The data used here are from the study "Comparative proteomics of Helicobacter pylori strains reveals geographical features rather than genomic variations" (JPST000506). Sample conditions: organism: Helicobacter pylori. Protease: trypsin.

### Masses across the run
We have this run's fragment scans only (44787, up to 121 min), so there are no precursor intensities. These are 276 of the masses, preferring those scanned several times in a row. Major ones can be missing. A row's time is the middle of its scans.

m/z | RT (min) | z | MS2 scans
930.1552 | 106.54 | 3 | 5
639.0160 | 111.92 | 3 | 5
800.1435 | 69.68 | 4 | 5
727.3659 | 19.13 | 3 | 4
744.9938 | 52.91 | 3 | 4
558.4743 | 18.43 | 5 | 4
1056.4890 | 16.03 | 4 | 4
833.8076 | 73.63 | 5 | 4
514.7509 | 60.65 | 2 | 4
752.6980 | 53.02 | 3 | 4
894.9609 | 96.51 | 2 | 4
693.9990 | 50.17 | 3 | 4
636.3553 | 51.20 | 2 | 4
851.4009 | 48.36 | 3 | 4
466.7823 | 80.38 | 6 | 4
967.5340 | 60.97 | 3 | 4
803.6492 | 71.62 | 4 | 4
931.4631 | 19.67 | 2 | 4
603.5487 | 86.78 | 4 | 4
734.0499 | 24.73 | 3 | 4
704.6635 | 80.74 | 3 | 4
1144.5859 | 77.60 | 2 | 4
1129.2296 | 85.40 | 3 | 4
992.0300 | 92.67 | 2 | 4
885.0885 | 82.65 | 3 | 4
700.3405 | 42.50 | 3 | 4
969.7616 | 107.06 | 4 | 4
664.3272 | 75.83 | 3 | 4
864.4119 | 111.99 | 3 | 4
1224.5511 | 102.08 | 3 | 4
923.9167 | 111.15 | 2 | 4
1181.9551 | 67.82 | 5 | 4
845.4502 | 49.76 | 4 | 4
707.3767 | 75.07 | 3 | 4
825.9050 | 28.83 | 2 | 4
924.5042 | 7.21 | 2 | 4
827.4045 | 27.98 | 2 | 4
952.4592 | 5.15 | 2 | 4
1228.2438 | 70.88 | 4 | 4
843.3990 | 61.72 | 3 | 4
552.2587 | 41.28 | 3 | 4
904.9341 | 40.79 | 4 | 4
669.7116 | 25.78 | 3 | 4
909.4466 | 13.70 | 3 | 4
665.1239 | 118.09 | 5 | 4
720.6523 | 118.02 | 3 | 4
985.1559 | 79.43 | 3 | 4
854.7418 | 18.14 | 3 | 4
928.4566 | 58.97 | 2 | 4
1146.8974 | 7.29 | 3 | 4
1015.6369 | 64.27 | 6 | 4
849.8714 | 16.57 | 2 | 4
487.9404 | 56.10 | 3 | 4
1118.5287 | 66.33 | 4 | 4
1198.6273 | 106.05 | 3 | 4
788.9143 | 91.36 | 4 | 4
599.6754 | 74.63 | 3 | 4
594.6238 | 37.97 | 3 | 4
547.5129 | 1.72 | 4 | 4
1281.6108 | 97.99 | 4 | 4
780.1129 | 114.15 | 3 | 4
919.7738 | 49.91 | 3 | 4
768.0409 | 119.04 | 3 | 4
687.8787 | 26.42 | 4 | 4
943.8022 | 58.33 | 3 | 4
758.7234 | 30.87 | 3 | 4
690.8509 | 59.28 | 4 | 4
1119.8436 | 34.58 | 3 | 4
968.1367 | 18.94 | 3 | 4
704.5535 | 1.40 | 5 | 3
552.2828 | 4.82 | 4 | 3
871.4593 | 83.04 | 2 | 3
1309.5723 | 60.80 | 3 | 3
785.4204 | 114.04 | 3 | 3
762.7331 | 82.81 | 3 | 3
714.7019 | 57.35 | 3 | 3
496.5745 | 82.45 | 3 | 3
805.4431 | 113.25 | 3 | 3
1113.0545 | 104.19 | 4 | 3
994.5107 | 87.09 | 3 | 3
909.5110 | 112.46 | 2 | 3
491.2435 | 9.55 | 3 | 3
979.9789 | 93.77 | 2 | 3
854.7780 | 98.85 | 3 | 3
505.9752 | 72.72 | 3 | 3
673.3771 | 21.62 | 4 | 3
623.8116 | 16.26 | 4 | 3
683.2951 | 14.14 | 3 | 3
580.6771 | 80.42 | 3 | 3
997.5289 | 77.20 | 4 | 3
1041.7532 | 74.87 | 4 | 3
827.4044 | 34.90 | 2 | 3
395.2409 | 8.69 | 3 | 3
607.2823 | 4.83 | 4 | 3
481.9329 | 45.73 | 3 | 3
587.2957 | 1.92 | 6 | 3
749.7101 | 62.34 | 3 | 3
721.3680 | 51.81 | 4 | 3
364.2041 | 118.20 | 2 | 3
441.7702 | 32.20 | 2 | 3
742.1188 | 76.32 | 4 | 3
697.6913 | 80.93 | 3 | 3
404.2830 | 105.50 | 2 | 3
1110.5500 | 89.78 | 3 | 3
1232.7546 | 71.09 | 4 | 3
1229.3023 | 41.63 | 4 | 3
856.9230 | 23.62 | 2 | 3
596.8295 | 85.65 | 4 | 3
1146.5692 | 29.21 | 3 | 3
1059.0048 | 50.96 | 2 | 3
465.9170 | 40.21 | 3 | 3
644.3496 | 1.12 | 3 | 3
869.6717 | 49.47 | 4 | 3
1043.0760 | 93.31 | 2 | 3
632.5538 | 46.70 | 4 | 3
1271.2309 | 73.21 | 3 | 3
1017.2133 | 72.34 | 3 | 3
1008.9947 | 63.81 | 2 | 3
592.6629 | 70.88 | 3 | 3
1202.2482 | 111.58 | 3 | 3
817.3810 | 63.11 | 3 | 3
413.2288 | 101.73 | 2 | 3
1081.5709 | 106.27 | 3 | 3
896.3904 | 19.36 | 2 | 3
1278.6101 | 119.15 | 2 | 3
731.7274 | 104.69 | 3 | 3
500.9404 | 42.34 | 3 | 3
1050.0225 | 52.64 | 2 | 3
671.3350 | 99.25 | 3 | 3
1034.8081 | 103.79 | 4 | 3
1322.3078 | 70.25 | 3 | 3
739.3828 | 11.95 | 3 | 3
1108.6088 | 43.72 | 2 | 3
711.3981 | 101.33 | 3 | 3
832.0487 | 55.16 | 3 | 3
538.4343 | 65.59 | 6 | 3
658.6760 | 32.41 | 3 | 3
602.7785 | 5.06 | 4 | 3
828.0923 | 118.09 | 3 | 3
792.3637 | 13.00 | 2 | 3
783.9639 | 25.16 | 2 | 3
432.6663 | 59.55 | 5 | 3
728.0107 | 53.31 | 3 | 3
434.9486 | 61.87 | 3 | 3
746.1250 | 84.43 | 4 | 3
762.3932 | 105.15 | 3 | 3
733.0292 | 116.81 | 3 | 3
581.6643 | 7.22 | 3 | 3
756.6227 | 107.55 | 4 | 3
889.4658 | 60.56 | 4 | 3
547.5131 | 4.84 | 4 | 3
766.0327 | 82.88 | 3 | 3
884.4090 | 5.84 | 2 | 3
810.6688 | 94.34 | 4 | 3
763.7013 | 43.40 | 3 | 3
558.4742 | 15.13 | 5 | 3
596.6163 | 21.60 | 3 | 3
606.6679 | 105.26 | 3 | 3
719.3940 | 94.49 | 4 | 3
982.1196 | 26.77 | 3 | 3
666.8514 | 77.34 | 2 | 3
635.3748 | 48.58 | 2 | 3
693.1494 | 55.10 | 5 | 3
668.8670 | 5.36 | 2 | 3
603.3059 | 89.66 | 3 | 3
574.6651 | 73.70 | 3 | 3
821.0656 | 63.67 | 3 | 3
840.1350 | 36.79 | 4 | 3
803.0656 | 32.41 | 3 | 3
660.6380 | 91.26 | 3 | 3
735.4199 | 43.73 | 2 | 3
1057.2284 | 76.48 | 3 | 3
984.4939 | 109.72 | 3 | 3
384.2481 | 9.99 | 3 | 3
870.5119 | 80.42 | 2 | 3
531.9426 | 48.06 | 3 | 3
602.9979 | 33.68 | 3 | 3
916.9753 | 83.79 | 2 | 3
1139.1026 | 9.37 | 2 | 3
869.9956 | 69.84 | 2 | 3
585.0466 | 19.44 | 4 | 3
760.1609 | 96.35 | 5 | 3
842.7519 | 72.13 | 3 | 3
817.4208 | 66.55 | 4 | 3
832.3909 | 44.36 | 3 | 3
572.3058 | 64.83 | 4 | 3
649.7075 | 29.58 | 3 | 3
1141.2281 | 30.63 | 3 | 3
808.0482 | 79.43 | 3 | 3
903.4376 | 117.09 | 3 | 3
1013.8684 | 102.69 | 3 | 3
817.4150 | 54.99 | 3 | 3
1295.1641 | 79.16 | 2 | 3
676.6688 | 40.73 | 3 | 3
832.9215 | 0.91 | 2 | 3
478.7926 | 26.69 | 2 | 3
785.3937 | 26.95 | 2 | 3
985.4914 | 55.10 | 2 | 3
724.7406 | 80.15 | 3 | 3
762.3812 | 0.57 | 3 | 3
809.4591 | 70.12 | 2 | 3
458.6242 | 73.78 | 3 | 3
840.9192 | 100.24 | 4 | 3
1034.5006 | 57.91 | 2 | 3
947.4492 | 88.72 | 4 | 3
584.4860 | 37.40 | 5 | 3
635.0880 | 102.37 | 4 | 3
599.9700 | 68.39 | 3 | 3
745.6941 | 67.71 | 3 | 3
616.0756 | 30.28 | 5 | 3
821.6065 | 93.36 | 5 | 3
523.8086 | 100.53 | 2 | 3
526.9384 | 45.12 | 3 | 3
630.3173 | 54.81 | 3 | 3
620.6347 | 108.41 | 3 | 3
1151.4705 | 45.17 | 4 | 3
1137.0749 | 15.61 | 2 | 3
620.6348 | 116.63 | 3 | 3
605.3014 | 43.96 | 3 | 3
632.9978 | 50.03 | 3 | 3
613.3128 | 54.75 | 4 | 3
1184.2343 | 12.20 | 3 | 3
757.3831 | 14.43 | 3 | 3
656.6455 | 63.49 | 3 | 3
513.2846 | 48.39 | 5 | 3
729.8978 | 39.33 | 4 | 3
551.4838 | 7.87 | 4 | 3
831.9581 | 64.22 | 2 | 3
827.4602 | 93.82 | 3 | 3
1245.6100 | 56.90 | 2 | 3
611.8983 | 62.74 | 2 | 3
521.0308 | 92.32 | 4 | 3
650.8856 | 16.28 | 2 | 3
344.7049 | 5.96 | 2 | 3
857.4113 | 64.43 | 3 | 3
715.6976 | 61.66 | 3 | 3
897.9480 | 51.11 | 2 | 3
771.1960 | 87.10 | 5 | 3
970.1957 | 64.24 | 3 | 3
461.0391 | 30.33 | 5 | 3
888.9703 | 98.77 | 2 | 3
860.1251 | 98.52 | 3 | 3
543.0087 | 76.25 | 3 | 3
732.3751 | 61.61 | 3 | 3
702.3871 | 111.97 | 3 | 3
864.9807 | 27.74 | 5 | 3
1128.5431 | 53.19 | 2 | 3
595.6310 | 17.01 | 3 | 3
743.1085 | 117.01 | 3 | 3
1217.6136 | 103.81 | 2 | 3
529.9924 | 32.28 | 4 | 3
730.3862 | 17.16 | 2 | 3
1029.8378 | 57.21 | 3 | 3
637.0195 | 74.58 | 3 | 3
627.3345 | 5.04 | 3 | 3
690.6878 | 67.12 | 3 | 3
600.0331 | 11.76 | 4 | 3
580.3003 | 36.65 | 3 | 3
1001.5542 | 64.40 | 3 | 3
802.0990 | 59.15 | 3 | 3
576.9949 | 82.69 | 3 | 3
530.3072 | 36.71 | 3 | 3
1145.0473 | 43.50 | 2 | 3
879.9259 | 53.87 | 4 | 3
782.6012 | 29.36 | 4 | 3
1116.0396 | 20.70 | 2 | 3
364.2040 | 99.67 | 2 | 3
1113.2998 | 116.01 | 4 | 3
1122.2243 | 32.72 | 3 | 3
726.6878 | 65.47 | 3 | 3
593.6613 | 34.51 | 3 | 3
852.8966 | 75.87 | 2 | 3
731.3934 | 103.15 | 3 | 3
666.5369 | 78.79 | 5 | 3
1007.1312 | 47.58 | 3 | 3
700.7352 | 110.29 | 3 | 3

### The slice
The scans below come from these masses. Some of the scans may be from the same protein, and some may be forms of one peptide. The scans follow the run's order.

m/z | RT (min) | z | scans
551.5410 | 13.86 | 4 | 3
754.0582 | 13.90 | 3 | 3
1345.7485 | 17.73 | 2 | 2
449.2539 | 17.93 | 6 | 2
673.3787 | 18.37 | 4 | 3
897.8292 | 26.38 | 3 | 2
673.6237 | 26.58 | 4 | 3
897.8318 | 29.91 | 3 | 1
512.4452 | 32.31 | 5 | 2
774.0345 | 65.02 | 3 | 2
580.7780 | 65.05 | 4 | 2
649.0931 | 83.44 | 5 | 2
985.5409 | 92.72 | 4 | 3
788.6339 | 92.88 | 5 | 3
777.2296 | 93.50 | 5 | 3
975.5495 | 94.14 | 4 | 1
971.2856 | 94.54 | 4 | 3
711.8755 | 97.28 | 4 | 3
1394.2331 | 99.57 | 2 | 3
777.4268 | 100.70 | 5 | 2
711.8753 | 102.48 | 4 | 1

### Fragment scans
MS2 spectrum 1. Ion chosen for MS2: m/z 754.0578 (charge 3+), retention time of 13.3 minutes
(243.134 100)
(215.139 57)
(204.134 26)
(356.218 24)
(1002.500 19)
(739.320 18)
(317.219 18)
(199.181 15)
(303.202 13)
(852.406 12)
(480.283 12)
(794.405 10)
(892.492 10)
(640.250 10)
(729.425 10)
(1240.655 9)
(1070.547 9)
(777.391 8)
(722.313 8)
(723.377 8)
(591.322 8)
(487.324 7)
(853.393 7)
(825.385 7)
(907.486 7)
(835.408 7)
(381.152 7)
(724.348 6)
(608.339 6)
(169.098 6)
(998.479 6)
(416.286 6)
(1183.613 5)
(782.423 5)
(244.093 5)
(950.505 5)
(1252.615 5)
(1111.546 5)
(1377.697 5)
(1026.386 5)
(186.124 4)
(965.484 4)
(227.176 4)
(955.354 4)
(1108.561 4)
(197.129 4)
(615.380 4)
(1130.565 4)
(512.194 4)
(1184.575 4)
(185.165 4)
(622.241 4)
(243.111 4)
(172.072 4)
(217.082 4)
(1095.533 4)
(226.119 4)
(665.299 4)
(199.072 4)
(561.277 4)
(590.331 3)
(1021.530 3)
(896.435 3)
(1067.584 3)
Leading candidate: unidentified

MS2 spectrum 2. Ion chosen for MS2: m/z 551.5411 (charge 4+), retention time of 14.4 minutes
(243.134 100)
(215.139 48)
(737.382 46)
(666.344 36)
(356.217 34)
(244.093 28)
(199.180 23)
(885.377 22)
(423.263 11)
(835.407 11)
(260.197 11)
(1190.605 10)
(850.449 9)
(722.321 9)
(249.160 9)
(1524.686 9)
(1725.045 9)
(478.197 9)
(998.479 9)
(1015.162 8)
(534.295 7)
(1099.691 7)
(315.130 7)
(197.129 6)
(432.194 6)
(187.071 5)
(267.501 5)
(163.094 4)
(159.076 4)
Leading candidate: IELIGNENHGLYLADQYIK
Assignment confidence: 90%
Runners-up: none close
From: a variant or close relative of Bacterial non-heme ferritin (ftnA, P52093)
Peak annotations:
* 243.134 = b2
* 215.139 = a2
* 737.382 = y6
* 666.344 = y5
* 356.217 = b3
* 244.093 = int(NE)
* 423.263 = y3
* 260.197 = y2
* 1190.605 = b11
* 534.295 = y4-NH3
* 315.130 = int(ADQ)
* 187.071 = int(AD)
* 159.076 = int(AD-CO)

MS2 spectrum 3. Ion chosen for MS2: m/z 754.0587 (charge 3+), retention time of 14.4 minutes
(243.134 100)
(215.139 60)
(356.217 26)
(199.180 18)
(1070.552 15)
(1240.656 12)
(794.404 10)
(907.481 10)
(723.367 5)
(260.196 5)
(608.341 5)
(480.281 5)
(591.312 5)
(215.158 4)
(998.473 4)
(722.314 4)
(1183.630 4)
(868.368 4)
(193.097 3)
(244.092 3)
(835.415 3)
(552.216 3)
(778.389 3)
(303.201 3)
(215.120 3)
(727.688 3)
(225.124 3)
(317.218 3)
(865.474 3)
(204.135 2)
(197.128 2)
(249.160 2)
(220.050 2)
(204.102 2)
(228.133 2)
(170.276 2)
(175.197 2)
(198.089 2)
Leading candidate: not identified

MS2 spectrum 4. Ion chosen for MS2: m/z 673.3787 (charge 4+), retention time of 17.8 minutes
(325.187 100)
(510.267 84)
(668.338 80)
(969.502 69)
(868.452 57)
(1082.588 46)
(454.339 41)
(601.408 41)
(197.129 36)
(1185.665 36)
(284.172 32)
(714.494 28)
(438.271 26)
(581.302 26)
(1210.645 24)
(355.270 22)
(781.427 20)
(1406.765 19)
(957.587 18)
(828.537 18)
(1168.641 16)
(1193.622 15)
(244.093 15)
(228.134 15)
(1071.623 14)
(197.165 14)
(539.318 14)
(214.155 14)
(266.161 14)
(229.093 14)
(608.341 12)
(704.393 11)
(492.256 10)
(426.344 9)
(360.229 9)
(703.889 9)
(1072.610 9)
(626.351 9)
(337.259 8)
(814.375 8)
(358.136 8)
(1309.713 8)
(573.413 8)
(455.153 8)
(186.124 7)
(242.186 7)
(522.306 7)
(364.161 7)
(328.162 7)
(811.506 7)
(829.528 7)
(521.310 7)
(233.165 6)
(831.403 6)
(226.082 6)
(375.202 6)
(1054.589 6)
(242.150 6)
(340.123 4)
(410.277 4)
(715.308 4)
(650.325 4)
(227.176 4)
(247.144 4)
Leading candidate: KLIVFLNENNVPVQLTSISAPEHK
Assignment confidence: 99%
Runners-up: none close
From: Bacterial non-heme ferritin (ftnA, P52093)
Peak annotations:
* 325.187 = int(PVQ)
* 510.267 = y4
* 668.338 = y6
* 969.502 = y9
* 868.452 = y8
* 1082.588 = y10
* 454.339 = b4
* 601.408 = b5
* 197.129 = int(VP)
* 1185.665 = b10
* 284.172 = y2
* 714.494 = b6
* 438.271 = int(PVQL)
* 581.302 = y5
* 1210.645 = y11
* 355.270 = b3
* 781.427 = y7
* 1406.765 = y13
* 957.587 = b8
* 828.537 = b7
* 1168.641 = b10-NH3
* 1193.622 = y11-NH3
* 244.093 = int(NE)
* 228.134 = int(LN)
* 1071.623 = b9
* 539.318 = int(PVQLT)
* 214.155 = int(QL-CO)
* 266.161 = y2-H2O
* 229.093 = int(NN)
* 704.393 = y13++ isotope
* 492.256 = y4-H2O
* 426.344 = a4
* 360.229 = int(IVF)
* 703.889 = y13++
* 626.351 = int(PVQLTS)
* 337.259 = b3-H2O
* 358.136 = int(NEN)
* 1309.713 = y12
* 573.413 = a5
* 242.186 = b2
* 364.161 = int(PEH)
* 328.162 = int(NNV)
* 811.506 = b7-NH3
* 226.082 = int(NE-H2O)
* 375.202 = int(FLN)
* 1054.589 = b9-NH3
* 242.150 = int(QL)
* 340.123 = int(NEN-H2O)
* 650.325 = y6-H2O
* 227.176 = int(LI)
* 247.144 = int(VF)

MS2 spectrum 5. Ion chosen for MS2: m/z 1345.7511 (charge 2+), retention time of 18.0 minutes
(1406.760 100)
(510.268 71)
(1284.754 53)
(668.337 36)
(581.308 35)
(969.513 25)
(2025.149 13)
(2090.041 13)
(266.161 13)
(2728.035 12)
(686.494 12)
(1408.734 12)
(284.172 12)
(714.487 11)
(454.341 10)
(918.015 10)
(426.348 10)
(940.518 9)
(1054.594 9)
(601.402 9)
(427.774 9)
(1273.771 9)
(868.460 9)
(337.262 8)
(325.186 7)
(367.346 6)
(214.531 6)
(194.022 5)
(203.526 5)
Same neutral mass as scan 4, in a different charge state and at about the same time. Recurring here: that scan's b6, y2, y4, y5, y6, y8, y9 and y13.
Leading candidate: KLIVFLNENNVPVQLTSISAPEHK
Assignment confidence: 90%
Runners-up: none close
From: Bacterial non-heme ferritin (ftnA, P52093)
Peak annotations:
* 1406.760 = y13
* 510.268 = y4
* 1284.754 = b11
* 668.337 = y6
* 581.308 = y5
* 969.513 = y9
* 266.161 = y2-H2O
* 686.494 = a6
* 284.172 = y2
* 714.487 = b6
* 454.341 = b4
* 1054.594 = b9-NH3
* 601.402 = b5
* 868.460 = y8
* 337.262 = b3-H2O
* 325.186 = int(PVQ)

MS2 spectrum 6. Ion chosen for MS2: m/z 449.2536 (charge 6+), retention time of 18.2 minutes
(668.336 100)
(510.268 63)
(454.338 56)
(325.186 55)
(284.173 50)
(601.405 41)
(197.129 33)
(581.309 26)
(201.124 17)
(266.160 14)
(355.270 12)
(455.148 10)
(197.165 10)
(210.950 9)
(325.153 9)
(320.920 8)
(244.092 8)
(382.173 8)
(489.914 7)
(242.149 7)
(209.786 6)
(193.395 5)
The same neutral mass as scan 4, at another charge and at about the same time. Recurring here: scan 4's b3, b4, b5, y2, y4, y5 and y6.
Leading candidate: KLIVFLNENNVPVQLTSISAPEHK
Assignment confidence: 90%
Runners-up: none close
From: Bacterial non-heme ferritin (ftnA, P52093)
Peak annotations:
* 668.336 = y6
* 510.268 = y4
* 454.338 = b4
* 325.186 = int(PVQ)
* 284.173 = y2
* 601.405 = b5
* 197.129 = int(VP)
* 581.309 = y5
* 201.124 = int(SI)
* 266.160 = y2-H2O
* 355.270 = b3
* 244.092 = int(NE)
* 242.149 = int(QL)

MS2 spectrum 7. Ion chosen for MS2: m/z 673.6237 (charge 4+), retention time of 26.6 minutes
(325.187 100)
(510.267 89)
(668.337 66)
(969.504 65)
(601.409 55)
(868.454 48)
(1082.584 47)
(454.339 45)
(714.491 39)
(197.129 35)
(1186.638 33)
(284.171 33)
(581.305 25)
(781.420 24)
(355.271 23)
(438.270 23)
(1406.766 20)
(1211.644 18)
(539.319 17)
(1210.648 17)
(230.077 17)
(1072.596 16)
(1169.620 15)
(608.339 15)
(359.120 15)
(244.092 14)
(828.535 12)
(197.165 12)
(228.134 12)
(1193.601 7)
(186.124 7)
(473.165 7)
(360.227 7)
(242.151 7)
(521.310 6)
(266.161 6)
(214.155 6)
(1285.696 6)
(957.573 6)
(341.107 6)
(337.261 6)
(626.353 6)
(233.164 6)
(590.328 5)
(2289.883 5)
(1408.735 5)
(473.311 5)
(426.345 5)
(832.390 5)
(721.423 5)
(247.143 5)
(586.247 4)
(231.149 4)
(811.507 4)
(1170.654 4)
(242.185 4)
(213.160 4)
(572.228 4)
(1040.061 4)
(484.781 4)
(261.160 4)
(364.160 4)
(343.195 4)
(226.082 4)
Compared with scan 5, this peptide measures about 0.98 Da heavier. The peaks in common include that scan's b6, y2, y4, y5, y6, y8, y9 and y13.
Leading candidate: KLIVFLNEN(deam)NVPVQLTSISAPEHK
Assignment confidence: 90%
Runners-up: KLIVFLNENN(deam)VPVQLTSISAPEHK (5%)
The fragments leave the site open.
From: Bacterial non-heme ferritin (ftnA, P52093)
Peak annotations under the best match:
* 325.187 = int(PVQ)
* 510.267 = y4
* 668.337 = y6
* 969.504 = y9
* 601.409 = b5
* 868.454 = y8
* 1082.584 = y10
* 454.339 = b4
* 714.491 = b6
* 197.129 = int(VP)
* 1186.638 = b10
* 284.171 = y2
* 581.305 = y5
* 781.420 = y7
* 355.271 = b3
* 438.270 = int(PVQL)
* 1406.766 = y13
* 1211.644 = y11 isotope
* 539.319 = int(PVQLT)
* 1210.648 = y11
* 230.077 = int(N(deam)N)
* 1072.596 = b9
* 1169.620 = b10-NH3
* 359.120 = int(NEN(deam))
* 244.092 = int(NE)
* 828.535 = b7
* 228.134 = int(LN)
* 473.165 = int(NEN(deam)N)
* 360.227 = int(IVF)
* 242.151 = int(QL)
* 266.161 = y2-H2O
* 214.155 = int(QL-CO)
* 957.573 = b8
* 341.107 = int(NEN(deam)-H2O)
* 337.261 = b3-H2O
* 626.353 = int(PVQLTS)
* 233.164 = int(FL-CO)
* 473.311 = int(LIVF)
* 426.345 = a4
* 247.143 = int(VF)
* 811.507 = b7-NH3
* 242.185 = b2
* 213.160 = int(IV)
* 261.160 = int(FL)
* 364.160 = int(PEH)
* 343.195 = int(QLT)
* 226.082 = int(NE-H2O)

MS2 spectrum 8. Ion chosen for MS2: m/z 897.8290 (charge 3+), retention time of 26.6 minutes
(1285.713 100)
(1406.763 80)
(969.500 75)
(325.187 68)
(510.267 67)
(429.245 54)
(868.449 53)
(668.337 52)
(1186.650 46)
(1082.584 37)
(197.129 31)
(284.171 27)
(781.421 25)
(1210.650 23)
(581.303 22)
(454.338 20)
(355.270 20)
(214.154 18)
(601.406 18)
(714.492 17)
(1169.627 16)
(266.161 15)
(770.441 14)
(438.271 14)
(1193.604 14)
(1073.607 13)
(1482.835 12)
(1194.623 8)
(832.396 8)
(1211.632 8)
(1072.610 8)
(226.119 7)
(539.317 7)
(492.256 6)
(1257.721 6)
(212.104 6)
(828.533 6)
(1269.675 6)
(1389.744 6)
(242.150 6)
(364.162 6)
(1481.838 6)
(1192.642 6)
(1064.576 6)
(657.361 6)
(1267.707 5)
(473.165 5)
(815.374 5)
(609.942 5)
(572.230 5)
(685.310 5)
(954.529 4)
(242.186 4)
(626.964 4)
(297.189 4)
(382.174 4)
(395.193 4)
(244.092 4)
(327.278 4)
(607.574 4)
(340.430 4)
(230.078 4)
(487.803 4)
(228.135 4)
Same neutral mass as scan 7, in a different charge state and at about the same time. The peaks in common include scan 7's y5, y6, y7, y8, y9, y10, y11 and y13.
Leading candidate: KLIVFLNEN(deam)NVPVQLTSISAPEHK
Assignment confidence: 70%
Runners-up: KLIVFLNENN(deam)VPVQLTSISAPEHK (20%); KLIVFLN(deam)ENNVPVQLTSISAPEHK (5%)
The fragments leave the site open.
From: Bacterial non-heme ferritin (ftnA, P52093)
Peak annotations under the best match:
* 1285.713 = b11
* 1406.763 = y13
* 969.500 = y9
* 325.187 = int(PVQ)
* 510.267 = y4
* 868.449 = y8
* 668.337 = y6
* 1186.650 = b10
* 1082.584 = y10
* 197.129 = int(VP)
* 284.171 = y2
* 781.421 = y7
* 1210.650 = y11
* 581.303 = y5
* 454.338 = b4
* 355.270 = b3
* 214.154 = int(QL-CO)
* 601.406 = b5
* 714.492 = b6
* 1169.627 = b10-NH3
* 266.161 = y2-H2O
* 438.271 = int(PVQL)
* 1072.610 = b9
* 539.317 = int(PVQLT)
* 492.256 = y4-H2O
* 1257.721 = a11
* 828.533 = b7
* 1389.744 = y13-NH3
* 242.150 = int(QL)
* 364.162 = int(PEH)
* 1481.838 = b13
* 1192.642 = y11-H2O
* 1064.576 = y10-H2O
* 1267.707 = b11-H2O
* 473.165 = int(NEN(deam)N)
* 242.186 = b2
* 244.092 = int(NE)
* 327.278 = a3
* 230.078 = int(N(deam)N)
* 228.135 = int(LN)

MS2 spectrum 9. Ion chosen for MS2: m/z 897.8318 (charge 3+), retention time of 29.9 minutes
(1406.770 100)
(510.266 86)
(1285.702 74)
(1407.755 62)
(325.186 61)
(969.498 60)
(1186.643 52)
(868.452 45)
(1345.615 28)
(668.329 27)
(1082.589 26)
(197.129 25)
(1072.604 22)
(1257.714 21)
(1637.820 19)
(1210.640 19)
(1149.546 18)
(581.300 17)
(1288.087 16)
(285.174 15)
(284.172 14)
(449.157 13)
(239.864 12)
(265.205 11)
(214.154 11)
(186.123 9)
Leading candidate: KLIVFLNEN(deam)NVPVQLTSISAPEHK
Assignment confidence: 50%
Runners-up: KLIVFLN(deam)ENNVPVQLTSISAPEHK (30%); KLIVFLNENN(deam)VPVQLTSISAPEHK (5%)
The fragments leave the site open.
From: Bacterial non-heme ferritin (ftnA, P52093)
Peak annotations under the best match:
* 1406.770 = y13
* 510.266 = y4
* 1285.702 = b11
* 325.186 = int(PVQ)
* 969.498 = y9
* 1186.643 = b10
* 868.452 = y8
* 668.329 = y6
* 1082.589 = y10
* 197.129 = int(VP)
* 1072.604 = b9
* 1257.714 = a11
* 1210.640 = y11
* 581.300 = y5
* 284.172 = y2

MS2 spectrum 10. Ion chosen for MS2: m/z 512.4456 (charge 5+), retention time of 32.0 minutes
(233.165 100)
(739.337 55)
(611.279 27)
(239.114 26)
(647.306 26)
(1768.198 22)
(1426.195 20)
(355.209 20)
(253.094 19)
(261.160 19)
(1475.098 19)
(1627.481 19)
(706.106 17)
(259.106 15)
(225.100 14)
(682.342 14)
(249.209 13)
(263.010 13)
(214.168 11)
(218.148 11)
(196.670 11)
Leading candidate: THSLDGAGLFLFDHAAEEYEHAK
Assignment confidence: 90%
Runners-up: none close
From: Bacterial non-heme ferritin (ftnA, P52093)
Peak annotations:
* 739.337 = b8
* 611.279 = b6
* 239.114 = b2
* 355.209 = y3
* 218.148 = y2

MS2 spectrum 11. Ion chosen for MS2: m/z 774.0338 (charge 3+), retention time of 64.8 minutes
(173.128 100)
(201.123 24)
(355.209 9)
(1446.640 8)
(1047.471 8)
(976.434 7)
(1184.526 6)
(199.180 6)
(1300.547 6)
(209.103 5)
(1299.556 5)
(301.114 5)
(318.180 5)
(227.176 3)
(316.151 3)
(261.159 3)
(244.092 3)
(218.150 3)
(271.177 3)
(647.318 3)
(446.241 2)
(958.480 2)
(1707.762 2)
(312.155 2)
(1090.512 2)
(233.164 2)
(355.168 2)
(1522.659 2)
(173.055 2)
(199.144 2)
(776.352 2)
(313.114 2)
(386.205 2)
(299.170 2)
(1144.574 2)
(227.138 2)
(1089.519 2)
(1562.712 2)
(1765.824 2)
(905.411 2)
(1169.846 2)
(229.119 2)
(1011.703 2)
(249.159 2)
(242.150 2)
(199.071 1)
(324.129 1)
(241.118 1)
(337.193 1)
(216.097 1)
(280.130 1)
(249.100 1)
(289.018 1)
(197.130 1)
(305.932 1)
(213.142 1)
Leading candidate: SLDGAGLFLFDHAAEEYEHAK
Assignment confidence: 99%
Runners-up: none close
From: Bacterial non-heme ferritin (ftnA, P52093)
Peak annotations:
* 173.128 = a2
* 201.123 = b2
* 355.209 = y3
* 1446.640 = y12
* 1047.471 = y9
* 976.434 = y8
* 1184.526 = y10
* 209.103 = int(HA)
* 1299.556 = y11
* 301.114 = int(DGAG)
* 318.180 = int(GLF)
* 316.151 = b3
* 261.159 = int(LF)
* 244.092 = int(DGA)
* 218.150 = y2
* 647.318 = y5
* 233.164 = int(LF-CO)
* 355.168 = b4-H2O
* 173.055 = int(DG)
* 776.352 = y6
* 299.170 = int(GAGL)
* 905.411 = y7
* 229.119 = int(LD)
* 242.150 = int(AGL)
* 324.129 = int(DHA)

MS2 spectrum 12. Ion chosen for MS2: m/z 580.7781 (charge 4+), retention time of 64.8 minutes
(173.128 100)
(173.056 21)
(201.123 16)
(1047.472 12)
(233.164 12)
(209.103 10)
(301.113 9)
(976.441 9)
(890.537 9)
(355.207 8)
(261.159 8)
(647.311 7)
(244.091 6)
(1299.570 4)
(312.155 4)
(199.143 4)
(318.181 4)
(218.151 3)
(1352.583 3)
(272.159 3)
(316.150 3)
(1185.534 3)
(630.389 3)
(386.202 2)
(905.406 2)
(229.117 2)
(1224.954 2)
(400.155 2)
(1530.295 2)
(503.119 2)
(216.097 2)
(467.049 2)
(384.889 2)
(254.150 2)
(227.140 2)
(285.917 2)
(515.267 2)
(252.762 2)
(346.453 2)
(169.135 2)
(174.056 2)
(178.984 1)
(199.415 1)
The same neutral mass as scan 11, in a different charge state and at about the same time. Shared peaks include that scan's b3, y2, y3, y5, y7, y8, y9 and y11.
Leading candidate: SLDGAGLFLFDHAAEEYEHAK
Assignment confidence: 90%
Runners-up: none close
From: Bacterial non-heme ferritin (ftnA, P52093)
Peak annotations:
* 173.128 = a2
* 173.056 = int(DG)
* 201.123 = b2
* 1047.472 = y9
* 233.164 = int(LF-CO)
* 209.103 = int(HA)
* 301.113 = int(DGAG)
* 976.441 = y8
* 355.207 = y3
* 261.159 = int(LF)
* 647.311 = y5
* 244.091 = int(DGA)
* 1299.570 = y11
* 318.181 = int(GLF)
* 218.151 = y2
* 316.150 = b3
* 905.406 = y7
* 229.117 = int(LD)

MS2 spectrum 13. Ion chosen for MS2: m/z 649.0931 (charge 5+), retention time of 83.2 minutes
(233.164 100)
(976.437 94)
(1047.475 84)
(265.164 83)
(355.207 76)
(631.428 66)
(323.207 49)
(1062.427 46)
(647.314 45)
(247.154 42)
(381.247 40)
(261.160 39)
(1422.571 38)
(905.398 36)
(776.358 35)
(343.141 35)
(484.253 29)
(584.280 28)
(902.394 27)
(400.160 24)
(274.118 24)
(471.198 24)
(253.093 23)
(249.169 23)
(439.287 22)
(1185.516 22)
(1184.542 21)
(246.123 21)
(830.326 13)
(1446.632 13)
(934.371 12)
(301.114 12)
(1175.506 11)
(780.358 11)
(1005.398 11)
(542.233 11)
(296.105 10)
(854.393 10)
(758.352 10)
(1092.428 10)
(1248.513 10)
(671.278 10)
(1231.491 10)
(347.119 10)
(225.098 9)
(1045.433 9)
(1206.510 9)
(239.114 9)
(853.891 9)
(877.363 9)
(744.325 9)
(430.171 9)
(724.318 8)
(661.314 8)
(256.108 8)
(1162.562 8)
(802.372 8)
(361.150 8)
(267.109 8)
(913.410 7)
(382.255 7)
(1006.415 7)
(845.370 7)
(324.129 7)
Against scan 12, this peptide measures about 921.35 Da heavier. Recurring here: that scan's y3, y5, y7, y8 and y9.
Leading candidate: SSWC(cam)YTHSLDGAGLFLFDHAAEEYEHAK
Assignment confidence: 90%
Runners-up: none close
From: Bacterial non-heme ferritin (ftnA, P52093)
Peak annotations:
* 976.437 = y8
* 1047.475 = y9
* 355.207 = y3
* 647.314 = y5
* 1422.571 = b13
* 905.398 = y7
* 776.358 = y6
* 343.141 = b3-H2O
* 484.253 = y4
* 400.160 = int(FDH)
* 471.198 = int(FDHA)
* 1184.542 = y10
* 1446.632 = y12
* 301.114 = int(DGAG)
* 780.358 = y13++
* 854.393 = y14++ isotope
* 758.352 = y6-H2O
* 853.891 = y14++
* 430.171 = int(YEH)
* 361.150 = b3
* 845.370 = y14-NH3++
* 324.129 = int(DHA)

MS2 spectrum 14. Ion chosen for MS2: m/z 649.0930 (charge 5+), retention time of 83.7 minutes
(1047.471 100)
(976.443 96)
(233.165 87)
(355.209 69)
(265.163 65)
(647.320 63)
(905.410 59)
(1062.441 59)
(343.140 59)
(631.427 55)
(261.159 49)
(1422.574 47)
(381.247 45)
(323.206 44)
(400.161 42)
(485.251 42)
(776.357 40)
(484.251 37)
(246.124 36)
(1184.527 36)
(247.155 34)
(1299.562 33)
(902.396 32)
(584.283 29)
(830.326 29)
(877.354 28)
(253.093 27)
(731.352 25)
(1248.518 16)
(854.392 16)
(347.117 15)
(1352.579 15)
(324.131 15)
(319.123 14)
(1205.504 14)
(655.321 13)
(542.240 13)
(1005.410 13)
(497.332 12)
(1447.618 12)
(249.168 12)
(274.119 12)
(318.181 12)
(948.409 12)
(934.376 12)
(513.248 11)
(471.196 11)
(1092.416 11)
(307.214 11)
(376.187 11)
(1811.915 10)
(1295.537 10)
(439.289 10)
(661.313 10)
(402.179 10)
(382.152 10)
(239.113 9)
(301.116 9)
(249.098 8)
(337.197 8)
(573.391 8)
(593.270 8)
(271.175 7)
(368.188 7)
Same precursor as scan 13. Recurring here: that scan's y3, y4, y5, y6, y7, y8, y9 and y10.
Leading candidate: SSWC(cam)YTHSLDGAGLFLFDHAAEEYEHAK
Assignment confidence: 90%
Runners-up: none close
From: Bacterial non-heme ferritin (ftnA, P52093)
Peak annotations:
* 1047.471 = y9
* 976.443 = y8
* 355.209 = y3
* 647.320 = y5
* 905.410 = y7
* 343.140 = b3-H2O
* 1422.574 = b13
* 400.161 = int(FDH)
* 776.357 = y6
* 484.251 = y4
* 1184.527 = y10
* 1299.562 = y11
* 324.131 = int(DHA)
* 318.181 = int(GLF)
* 513.248 = int(LFDH)
* 471.196 = int(FDHA)
* 376.187 = int(LFD)
* 402.179 = int(YTH)
* 301.116 = int(DGAG)
* 337.197 = y3-H2O

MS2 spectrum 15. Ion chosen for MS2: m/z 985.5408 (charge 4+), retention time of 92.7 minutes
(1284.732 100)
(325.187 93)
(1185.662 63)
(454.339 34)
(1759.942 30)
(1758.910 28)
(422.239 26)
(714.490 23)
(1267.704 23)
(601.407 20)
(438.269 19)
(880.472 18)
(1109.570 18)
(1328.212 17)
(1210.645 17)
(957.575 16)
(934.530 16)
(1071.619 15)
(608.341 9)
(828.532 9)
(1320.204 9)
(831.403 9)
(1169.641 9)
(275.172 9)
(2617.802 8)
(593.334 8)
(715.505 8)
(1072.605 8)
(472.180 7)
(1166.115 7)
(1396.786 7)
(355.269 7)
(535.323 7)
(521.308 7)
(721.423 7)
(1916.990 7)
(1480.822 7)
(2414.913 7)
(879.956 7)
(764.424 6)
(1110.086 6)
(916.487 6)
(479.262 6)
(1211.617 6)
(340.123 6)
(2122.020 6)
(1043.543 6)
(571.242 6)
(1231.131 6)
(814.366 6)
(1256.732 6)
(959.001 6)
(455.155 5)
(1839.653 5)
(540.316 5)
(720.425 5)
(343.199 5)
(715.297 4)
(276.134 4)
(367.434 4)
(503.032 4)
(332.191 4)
Leading candidate: KLIVFLNENNVPVQLTSISAPEH(cam)KFEGLTQIFQK
Assignment confidence: 45%
Runners-up: KLIVFLNENNVPVQLTSISAPEHK(cam)FEGLTQIFQK (15%); KLIVFLNENNVPVQLTSISAPE(cam)HKFEGLTQIFQK (10%)
The fragments leave the site open.
From: Bacterial non-heme ferritin (ftnA, P52093), if the peptide is right
Peak annotations under the best match:
* 1284.732 = b11
* 325.187 = int(PVQ)
* 1185.662 = b10
* 454.339 = b4
* 1758.910 = y14
* 422.239 = y3
* 714.490 = b6
* 1267.704 = b11-NH3
* 601.407 = b5
* 438.269 = int(PVQL)
* 1109.570 = y19++
* 1328.212 = y23++
* 1210.645 = y10
* 957.575 = b8
* 934.530 = y8
* 1071.619 = b9
* 828.532 = b7
* 275.172 = y2
* 593.334 = b10++
* 472.180 = int(NENN)
* 1166.115 = y20++
* 355.269 = b3
* 535.323 = y4
* 1916.990 = y16
* 879.956 = y14++
* 764.424 = y6
* 1256.732 = a11
* 959.001 = y16++
* 343.199 = int(QLT)
* 276.134 = int(FQ)
* 332.191 = y5++

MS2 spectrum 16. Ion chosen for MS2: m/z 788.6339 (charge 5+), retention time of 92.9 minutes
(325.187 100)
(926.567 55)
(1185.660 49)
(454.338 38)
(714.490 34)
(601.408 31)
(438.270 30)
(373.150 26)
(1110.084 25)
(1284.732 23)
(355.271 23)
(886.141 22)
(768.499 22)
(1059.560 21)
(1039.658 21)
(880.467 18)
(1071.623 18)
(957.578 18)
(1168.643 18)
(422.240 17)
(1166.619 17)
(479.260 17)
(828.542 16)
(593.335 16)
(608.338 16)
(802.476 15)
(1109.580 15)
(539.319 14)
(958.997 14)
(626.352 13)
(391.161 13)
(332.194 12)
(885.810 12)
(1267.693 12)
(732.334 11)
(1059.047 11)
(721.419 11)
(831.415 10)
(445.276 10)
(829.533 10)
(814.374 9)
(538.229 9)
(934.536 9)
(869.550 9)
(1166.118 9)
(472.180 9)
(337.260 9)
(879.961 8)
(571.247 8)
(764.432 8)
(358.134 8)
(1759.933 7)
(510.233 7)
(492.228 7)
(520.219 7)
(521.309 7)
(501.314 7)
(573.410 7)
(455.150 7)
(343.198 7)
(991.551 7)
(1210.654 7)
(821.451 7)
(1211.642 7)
Leading candidate: KLIVFLNENNVPVQLTSISAPEH(cam)KFEGLTQIFQK
Assignment confidence: 40%
Runners-up: KLIVFLNENNVPVQLTSISAPEHK(cam)FEGLTQIFQK (15%); KLIVFLNENNVPVQLTSISAPE(cam)HKFEGLTQIFQK (10%); KLIVFLNENNVPVQLTSISAPEHKFEGLTQIFQK(cam) (5%)
The fragments leave the site open.
From: Bacterial non-heme ferritin (ftnA, P52093), if the peptide is right
Peak annotations under the best match:
* 325.187 = int(PVQ)
* 1185.660 = b10
* 454.338 = b4
* 714.490 = b6
* 601.408 = b5
* 438.270 = int(PVQL)
* 1110.084 = y19++ isotope
* 1284.732 = b11
* 355.271 = b3
* 886.141 = y23+++ isotope
* 1071.623 = b9
* 957.578 = b8
* 1168.643 = b10-NH3
* 422.240 = y3
* 1166.619 = y20++ isotope
* 828.542 = b7
* 593.335 = b10++
* 1109.580 = y19++
* 539.319 = int(PVQLT)
* 958.997 = y16++
* 626.352 = int(PVQLTS)
* 332.194 = y5++
* 885.810 = y23+++
* 1267.693 = b11-NH3
* 1059.047 = y18++
* 934.536 = y8
* 1166.118 = y20++
* 472.180 = int(NENN)
* 337.260 = b3-H2O
* 879.961 = y14++
* 764.432 = y6
* 358.134 = int(NEN)
* 573.410 = a5
* 343.198 = int(QLT)
* 1210.654 = y10

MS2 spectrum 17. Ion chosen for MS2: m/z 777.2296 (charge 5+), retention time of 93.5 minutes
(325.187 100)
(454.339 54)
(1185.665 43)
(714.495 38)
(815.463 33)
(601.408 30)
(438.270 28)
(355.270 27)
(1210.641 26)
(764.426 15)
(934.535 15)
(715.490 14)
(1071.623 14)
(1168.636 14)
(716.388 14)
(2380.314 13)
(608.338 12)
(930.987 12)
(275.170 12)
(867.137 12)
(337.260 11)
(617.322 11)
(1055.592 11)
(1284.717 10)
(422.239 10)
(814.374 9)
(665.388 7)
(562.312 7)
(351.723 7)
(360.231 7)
Relative to scan 5, this peptide measures about 1191.62 Da heavier. Recurring here: that scan's b4, b5 and b6.
Leading candidate: KLIVFLNENNVPVQLTSISAPEHKFEGLTQIFQK
Assignment confidence: 90%
Runners-up: none close
From: Bacterial non-heme ferritin (ftnA, P52093)
Peak annotations:
* 325.187 = int(PVQ)
* 454.339 = b4
* 1185.665 = b10
* 714.495 = b6
* 601.408 = b5
* 438.270 = int(PVQL)
* 355.270 = b3
* 1210.641 = y10
* 764.426 = y6
* 934.535 = y8
* 1071.623 = b9
* 1168.636 = b10-NH3
* 275.170 = y2
* 337.260 = b3-H2O
* 1055.592 = b19++
* 1284.717 = b11
* 422.239 = y3
* 360.231 = int(IVF)

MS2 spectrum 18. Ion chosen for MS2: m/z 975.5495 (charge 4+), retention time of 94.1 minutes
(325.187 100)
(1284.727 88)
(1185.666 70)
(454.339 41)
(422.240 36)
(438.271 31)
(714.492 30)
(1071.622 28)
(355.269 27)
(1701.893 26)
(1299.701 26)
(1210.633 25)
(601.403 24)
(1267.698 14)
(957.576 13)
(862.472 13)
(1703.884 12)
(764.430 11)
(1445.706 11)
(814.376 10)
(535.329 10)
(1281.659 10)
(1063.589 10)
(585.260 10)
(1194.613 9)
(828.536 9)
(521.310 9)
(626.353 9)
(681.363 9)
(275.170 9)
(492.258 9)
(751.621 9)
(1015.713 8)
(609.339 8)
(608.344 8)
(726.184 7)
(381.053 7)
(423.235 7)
Leading candidate: KLIIFLNENNVPVQLTSISAPEHKFEGLTQIFQK at M+3
Assignment confidence: 75%
Runners-up: KLIIFLNEN(deam)NVPVQLTSISAPEHKFEGLTQIFQK at M+2 (5%); KLIIFLN(deam)ENNVPVQLTSISAPEHKFEGLTQIFQK at M+2 (5%)
Either deamidation, or the instrument picked a heavier isotope.
From: a variant or close relative of Bacterial non-heme ferritin (ftnA, P52093)
Peak annotations under the best match:
* 325.187 = int(PVQ)
* 422.240 = y3
* 438.271 = int(PVQL)
* 355.269 = b3
* 1701.893 = y14
* 1299.701 = y23++
* 1210.633 = y10
* 764.430 = y6
* 535.329 = y4
* 1063.589 = y9
* 626.353 = int(PVQLTS)
* 275.170 = y2
* 492.258 = int(PEHK)

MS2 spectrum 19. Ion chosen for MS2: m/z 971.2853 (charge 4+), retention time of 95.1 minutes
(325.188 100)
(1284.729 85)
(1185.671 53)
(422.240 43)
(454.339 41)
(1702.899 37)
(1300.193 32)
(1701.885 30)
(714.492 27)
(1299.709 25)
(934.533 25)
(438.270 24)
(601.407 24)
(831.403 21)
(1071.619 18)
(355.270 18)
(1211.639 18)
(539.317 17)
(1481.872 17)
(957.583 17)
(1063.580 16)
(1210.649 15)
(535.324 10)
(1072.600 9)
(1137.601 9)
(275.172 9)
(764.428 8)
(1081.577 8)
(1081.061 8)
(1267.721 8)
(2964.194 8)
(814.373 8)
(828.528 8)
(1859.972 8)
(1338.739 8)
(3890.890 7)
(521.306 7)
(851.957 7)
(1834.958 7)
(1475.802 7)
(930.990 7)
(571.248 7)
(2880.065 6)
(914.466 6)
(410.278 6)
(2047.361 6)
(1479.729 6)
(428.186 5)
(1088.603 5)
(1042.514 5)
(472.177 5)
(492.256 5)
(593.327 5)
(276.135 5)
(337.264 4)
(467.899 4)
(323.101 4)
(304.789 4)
Same neutral mass as scan 17, in a different charge state, but 2 min later. Shared peaks include that scan's b9, b10, b11, y2, y3, y6, y8 and y10.
Leading candidate: KLIVFLNENNVPVQLTSISAPEHKFEGLTQIFQK
Assignment confidence: 99%
Runners-up: none close
From: Bacterial non-heme ferritin (ftnA, P52093)
Peak annotations:
* 325.188 = int(PVQ)
* 1284.729 = b11
* 1185.671 = b10
* 422.240 = y3
* 454.339 = b4
* 1702.899 = y14 isotope
* 1701.885 = y14
* 714.492 = b6
* 1299.709 = y23++
* 934.533 = y8
* 438.270 = int(PVQL)
* 601.407 = b5
* 1071.619 = b9
* 355.270 = b3
* 539.317 = int(PVQLT)
* 957.583 = b8
* 1063.580 = y9
* 1210.649 = y10
* 535.324 = y4
* 1137.601 = y20++
* 275.172 = y2
* 764.428 = y6
* 1081.061 = y19++
* 1267.721 = b11-NH3
* 828.528 = b7
* 1859.972 = y16
* 1338.739 = y11
* 1475.802 = y12
* 472.177 = int(NENN)
* 492.256 = int(PEHK)
* 593.327 = b10++
* 276.135 = int(FQ)
* 337.264 = b3-H2O

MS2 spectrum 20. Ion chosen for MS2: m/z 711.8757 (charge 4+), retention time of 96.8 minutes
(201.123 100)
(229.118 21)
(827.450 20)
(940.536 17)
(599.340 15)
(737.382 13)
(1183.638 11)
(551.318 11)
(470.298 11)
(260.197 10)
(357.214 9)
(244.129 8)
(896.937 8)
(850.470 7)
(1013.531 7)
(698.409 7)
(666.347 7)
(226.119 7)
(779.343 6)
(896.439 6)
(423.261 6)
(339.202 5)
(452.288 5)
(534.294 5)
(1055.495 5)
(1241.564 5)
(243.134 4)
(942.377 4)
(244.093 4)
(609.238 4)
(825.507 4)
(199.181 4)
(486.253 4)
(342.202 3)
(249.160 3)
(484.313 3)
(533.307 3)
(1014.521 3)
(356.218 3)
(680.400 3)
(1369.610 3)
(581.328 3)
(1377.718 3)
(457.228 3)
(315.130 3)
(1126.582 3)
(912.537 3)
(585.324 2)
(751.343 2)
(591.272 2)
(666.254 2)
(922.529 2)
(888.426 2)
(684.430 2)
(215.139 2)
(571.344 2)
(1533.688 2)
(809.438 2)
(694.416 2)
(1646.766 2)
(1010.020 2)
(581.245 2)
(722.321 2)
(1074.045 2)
Compared with scan 2, this peptide measures about 641.34 Da heavier. Recurring here: that scan's y2, y3, y5 and y6.
Leading candidate: DILDKIELIGNENH(cam)GLYLADQYIK
Assignment confidence: 70%
Runners-up: none close
From: a variant or close relative of Bacterial non-heme ferritin (ftnA, P52093), if the peptide is right
Peak annotations:
* 201.123 = a2
* 229.118 = b2
* 827.450 = b7
* 940.536 = b8
* 737.382 = y6
* 1183.638 = y10
* 551.318 = y4
* 470.298 = int(ILDK)
* 260.197 = y2
* 357.214 = int(LDK)
* 244.129 = int(DK)
* 896.937 = y15++ isotope
* 850.470 = y7
* 1013.531 = y8
* 698.409 = b6
* 666.347 = y5
* 896.439 = y15++
* 423.261 = y3
* 534.294 = y4-NH3
* 243.134 = int(IE)
* 244.093 = int(NE)
* 486.253 = int(DKIE)
* 342.202 = b3
* 484.313 = int(KIEL)
* 533.307 = y4-H2O
* 356.218 = int(IEL)
* 680.400 = b6-H2O
* 1377.718 = y11
* 457.228 = b4
* 315.130 = int(ADQ)
* 912.537 = a8
* 585.324 = b5
* 922.529 = b8-H2O
* 215.139 = int(IE-CO)
* 809.438 = b7-H2O
* 1074.045 = y18++

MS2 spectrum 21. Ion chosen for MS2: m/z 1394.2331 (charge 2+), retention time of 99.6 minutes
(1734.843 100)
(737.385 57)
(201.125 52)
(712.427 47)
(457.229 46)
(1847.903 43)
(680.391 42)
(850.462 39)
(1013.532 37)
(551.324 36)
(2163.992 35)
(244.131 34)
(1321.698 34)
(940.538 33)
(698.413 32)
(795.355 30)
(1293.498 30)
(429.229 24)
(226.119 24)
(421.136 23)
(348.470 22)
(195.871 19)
Leading candidate: DILDKIELIGNENHGLYLADQYIK
Assignment confidence: 90%
Runners-up: none close
From: a variant or close relative of Bacterial non-heme ferritin (ftnA, P52093)
Peak annotations:
* 1734.843 = y15
* 737.385 = y6
* 201.125 = a2
* 457.229 = b4
* 1847.903 = y16
* 680.391 = b6-H2O
* 850.462 = y7
* 1013.532 = y8
* 551.324 = y4
* 244.131 = int(DK)
* 940.538 = b8
* 698.413 = b6

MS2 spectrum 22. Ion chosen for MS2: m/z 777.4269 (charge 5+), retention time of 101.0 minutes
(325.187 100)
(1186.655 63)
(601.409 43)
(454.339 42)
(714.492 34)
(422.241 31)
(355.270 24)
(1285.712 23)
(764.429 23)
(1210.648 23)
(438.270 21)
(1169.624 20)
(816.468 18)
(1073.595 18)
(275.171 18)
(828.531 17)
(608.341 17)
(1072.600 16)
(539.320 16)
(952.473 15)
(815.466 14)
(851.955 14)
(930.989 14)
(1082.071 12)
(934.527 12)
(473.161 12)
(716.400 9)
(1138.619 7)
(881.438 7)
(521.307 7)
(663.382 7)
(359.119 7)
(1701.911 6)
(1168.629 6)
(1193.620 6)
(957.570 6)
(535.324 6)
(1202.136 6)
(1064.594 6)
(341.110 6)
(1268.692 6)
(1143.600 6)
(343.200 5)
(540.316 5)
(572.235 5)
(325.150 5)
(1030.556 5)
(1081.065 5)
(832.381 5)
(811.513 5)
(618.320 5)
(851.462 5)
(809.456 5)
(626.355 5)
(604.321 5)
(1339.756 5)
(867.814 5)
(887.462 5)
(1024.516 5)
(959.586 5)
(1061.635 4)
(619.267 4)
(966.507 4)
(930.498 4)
Compared with scan 19, this peptide measures about 0.99 Da heavier. Shared peaks include that scan's y2, y3, y4, y6, y8, y10, y14 and y19++. Moved by the same mass: scan 19's b9 to 1072.600, b10 to 1186.655, b11 to 1285.712.
Leading candidate: KLIVFLNEN(deam)NVPVQLTSISAPEHKFEGLTQIFQK
Assignment confidence: 95%
Runners-up: KLIVFLNENN(deam)VPVQLTSISAPEHKFEGLTQIFQK (5%)
The fragments leave the site open.
From: Bacterial non-heme ferritin (ftnA, P52093)
Peak annotations under the best match:
* 325.187 = int(PVQ)
* 1186.655 = b10
* 601.409 = b5
* 454.339 = b4
* 714.492 = b6
* 422.241 = y3
* 355.270 = b3
* 1285.712 = b11
* 764.429 = y6
* 1210.648 = y10
* 438.270 = int(PVQL)
* 1169.624 = b10-NH3
* 1073.595 = b9 isotope
* 275.171 = y2
* 828.531 = b7
* 1072.600 = b9
* 539.320 = int(PVQLT)
* 934.527 = y8
* 473.161 = int(NEN(deam)N)
* 663.382 = y5
* 359.119 = int(NEN(deam))
* 1701.911 = y14
* 1168.629 = b10-H2O
* 1193.620 = y10-NH3
* 957.570 = b8
* 535.324 = y4
* 341.110 = int(NEN(deam)-H2O)
* 1268.692 = b11-NH3
* 343.200 = int(QLT)
* 1030.556 = y18++
* 1081.065 = y19++
* 811.513 = b7-NH3
* 851.462 = y14++
* 626.355 = int(PVQLTS)
* 930.498 = y16++

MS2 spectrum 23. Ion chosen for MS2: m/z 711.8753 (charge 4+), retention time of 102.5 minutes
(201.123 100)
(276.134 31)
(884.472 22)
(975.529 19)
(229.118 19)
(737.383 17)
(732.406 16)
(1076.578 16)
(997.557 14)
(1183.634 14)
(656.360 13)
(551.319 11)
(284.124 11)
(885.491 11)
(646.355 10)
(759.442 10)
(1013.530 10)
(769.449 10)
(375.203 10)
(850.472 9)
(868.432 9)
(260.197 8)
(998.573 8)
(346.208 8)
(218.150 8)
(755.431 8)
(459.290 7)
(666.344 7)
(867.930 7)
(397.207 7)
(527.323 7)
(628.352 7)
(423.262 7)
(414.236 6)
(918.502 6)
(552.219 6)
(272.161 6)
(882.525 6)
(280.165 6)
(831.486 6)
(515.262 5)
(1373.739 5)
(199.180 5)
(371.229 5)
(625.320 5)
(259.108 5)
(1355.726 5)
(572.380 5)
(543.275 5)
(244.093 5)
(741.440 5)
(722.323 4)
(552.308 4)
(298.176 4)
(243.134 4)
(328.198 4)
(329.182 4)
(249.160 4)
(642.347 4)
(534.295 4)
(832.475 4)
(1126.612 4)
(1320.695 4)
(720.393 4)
Leading candidate: DILDK(cam)IELIGNENHGLYLADQYIK
Assignment confidence: 35%
Runners-up: (cam)-DILDKIELIGNENHGLYLADQYIK (20%); DILD(cam)KIELIGNENHGLYLADQYIK (15%)
The fragments leave the site open.
From: a variant or close relative of Bacterial non-heme ferritin (ftnA, P52093), if the peptide is right
Peak annotations under the best match:
* 201.123 = a2
* 884.472 = b7
* 229.118 = b2
* 737.383 = y6
* 997.557 = b8
* 1183.634 = y10
* 551.319 = y4
* 1013.530 = y8
* 850.472 = y7
* 868.432 = y15++ isotope
* 260.197 = y2
* 755.431 = b6
* 666.344 = y5
* 867.930 = y15++
* 527.323 = int(ILDK(cam))
* 423.262 = y3
* 414.236 = int(LDK(cam))
* 625.320 = b5-NH3
* 543.275 = int(DK(cam)IE)
* 244.093 = int(NE)
* 243.134 = int(IE)
* 642.347 = b5
* 534.295 = y4-NH3
* 1126.612 = y9
* 1320.695 = y11

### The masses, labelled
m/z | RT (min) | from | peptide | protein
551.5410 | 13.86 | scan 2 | IELIGNENHGLYLADQYIK | a variant or close relative of ftnA
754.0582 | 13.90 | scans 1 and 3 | unknown | -
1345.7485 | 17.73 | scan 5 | KLIVFLNENNVPVQLTSISAPEHK | ftnA
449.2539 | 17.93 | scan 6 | KLIVFLNENNVPVQLTSISAPEHK | ftnA
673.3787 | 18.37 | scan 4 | KLIVFLNENNVPVQLTSISAPEHK | ftnA
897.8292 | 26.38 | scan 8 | KLIVFLNEN(deam)NVPVQLTSISAPEHK (site uncertain) | ftnA
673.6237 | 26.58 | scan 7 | KLIVFLNEN(deam)NVPVQLTSISAPEHK (site uncertain) | ftnA
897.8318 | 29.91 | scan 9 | KLIVFLNEN(deam)NVPVQLTSISAPEHK (site uncertain) | ftnA
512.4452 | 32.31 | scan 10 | THSLDGAGLFLFDHAAEEYEHAK | ftnA
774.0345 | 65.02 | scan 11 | SLDGAGLFLFDHAAEEYEHAK | ftnA
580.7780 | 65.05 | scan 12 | SLDGAGLFLFDHAAEEYEHAK | ftnA
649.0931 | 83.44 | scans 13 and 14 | SSWC(cam)YTHSLDGAGLFLFDHAAEEYEHAK | ftnA
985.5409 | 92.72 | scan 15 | KLIVFLNENNVPVQLTSISAPEH(cam)KFEGLTQIFQK (only a guess) | ftnA, if the peptide is right
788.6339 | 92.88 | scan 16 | KLIVFLNENNVPVQLTSISAPEH(cam)KFEGLTQIFQK (only a guess) | ftnA, if the peptide is right
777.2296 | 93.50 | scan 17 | KLIVFLNENNVPVQLTSISAPEHKFEGLTQIFQK | ftnA
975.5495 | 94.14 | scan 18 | KLIIFLNENNVPVQLTSISAPEHKFEGLTQIFQK at M+3 (uncertain) | a variant or close relative of ftnA
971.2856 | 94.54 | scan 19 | KLIVFLNENNVPVQLTSISAPEHKFEGLTQIFQK | ftnA
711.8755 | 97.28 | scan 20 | DILDKIELIGNENH(cam)GLYLADQYIK (uncertain) | a variant or close relative of ftnA, if the peptide is right
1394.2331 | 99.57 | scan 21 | DILDKIELIGNENHGLYLADQYIK | a variant or close relative of ftnA
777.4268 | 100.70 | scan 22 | KLIVFLNEN(deam)NVPVQLTSISAPEHKFEGLTQIFQK (site uncertain) | ftnA
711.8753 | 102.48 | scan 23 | DILDK(cam)IELIGNENHGLYLADQYIK (only a guess) | a variant or close relative of ftnA, if the peptide is right

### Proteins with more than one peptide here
- Scans 2, 4, 5, 6, 7, 8, 9, 10, 11, 12, 13, 14, 17, 18, 19, 21 and 22: 8 peptides of Bacterial non-heme ferritin (ftnA, P52093) or of its close relatives. Scans 15, 16, 20 and 23 may belong here too.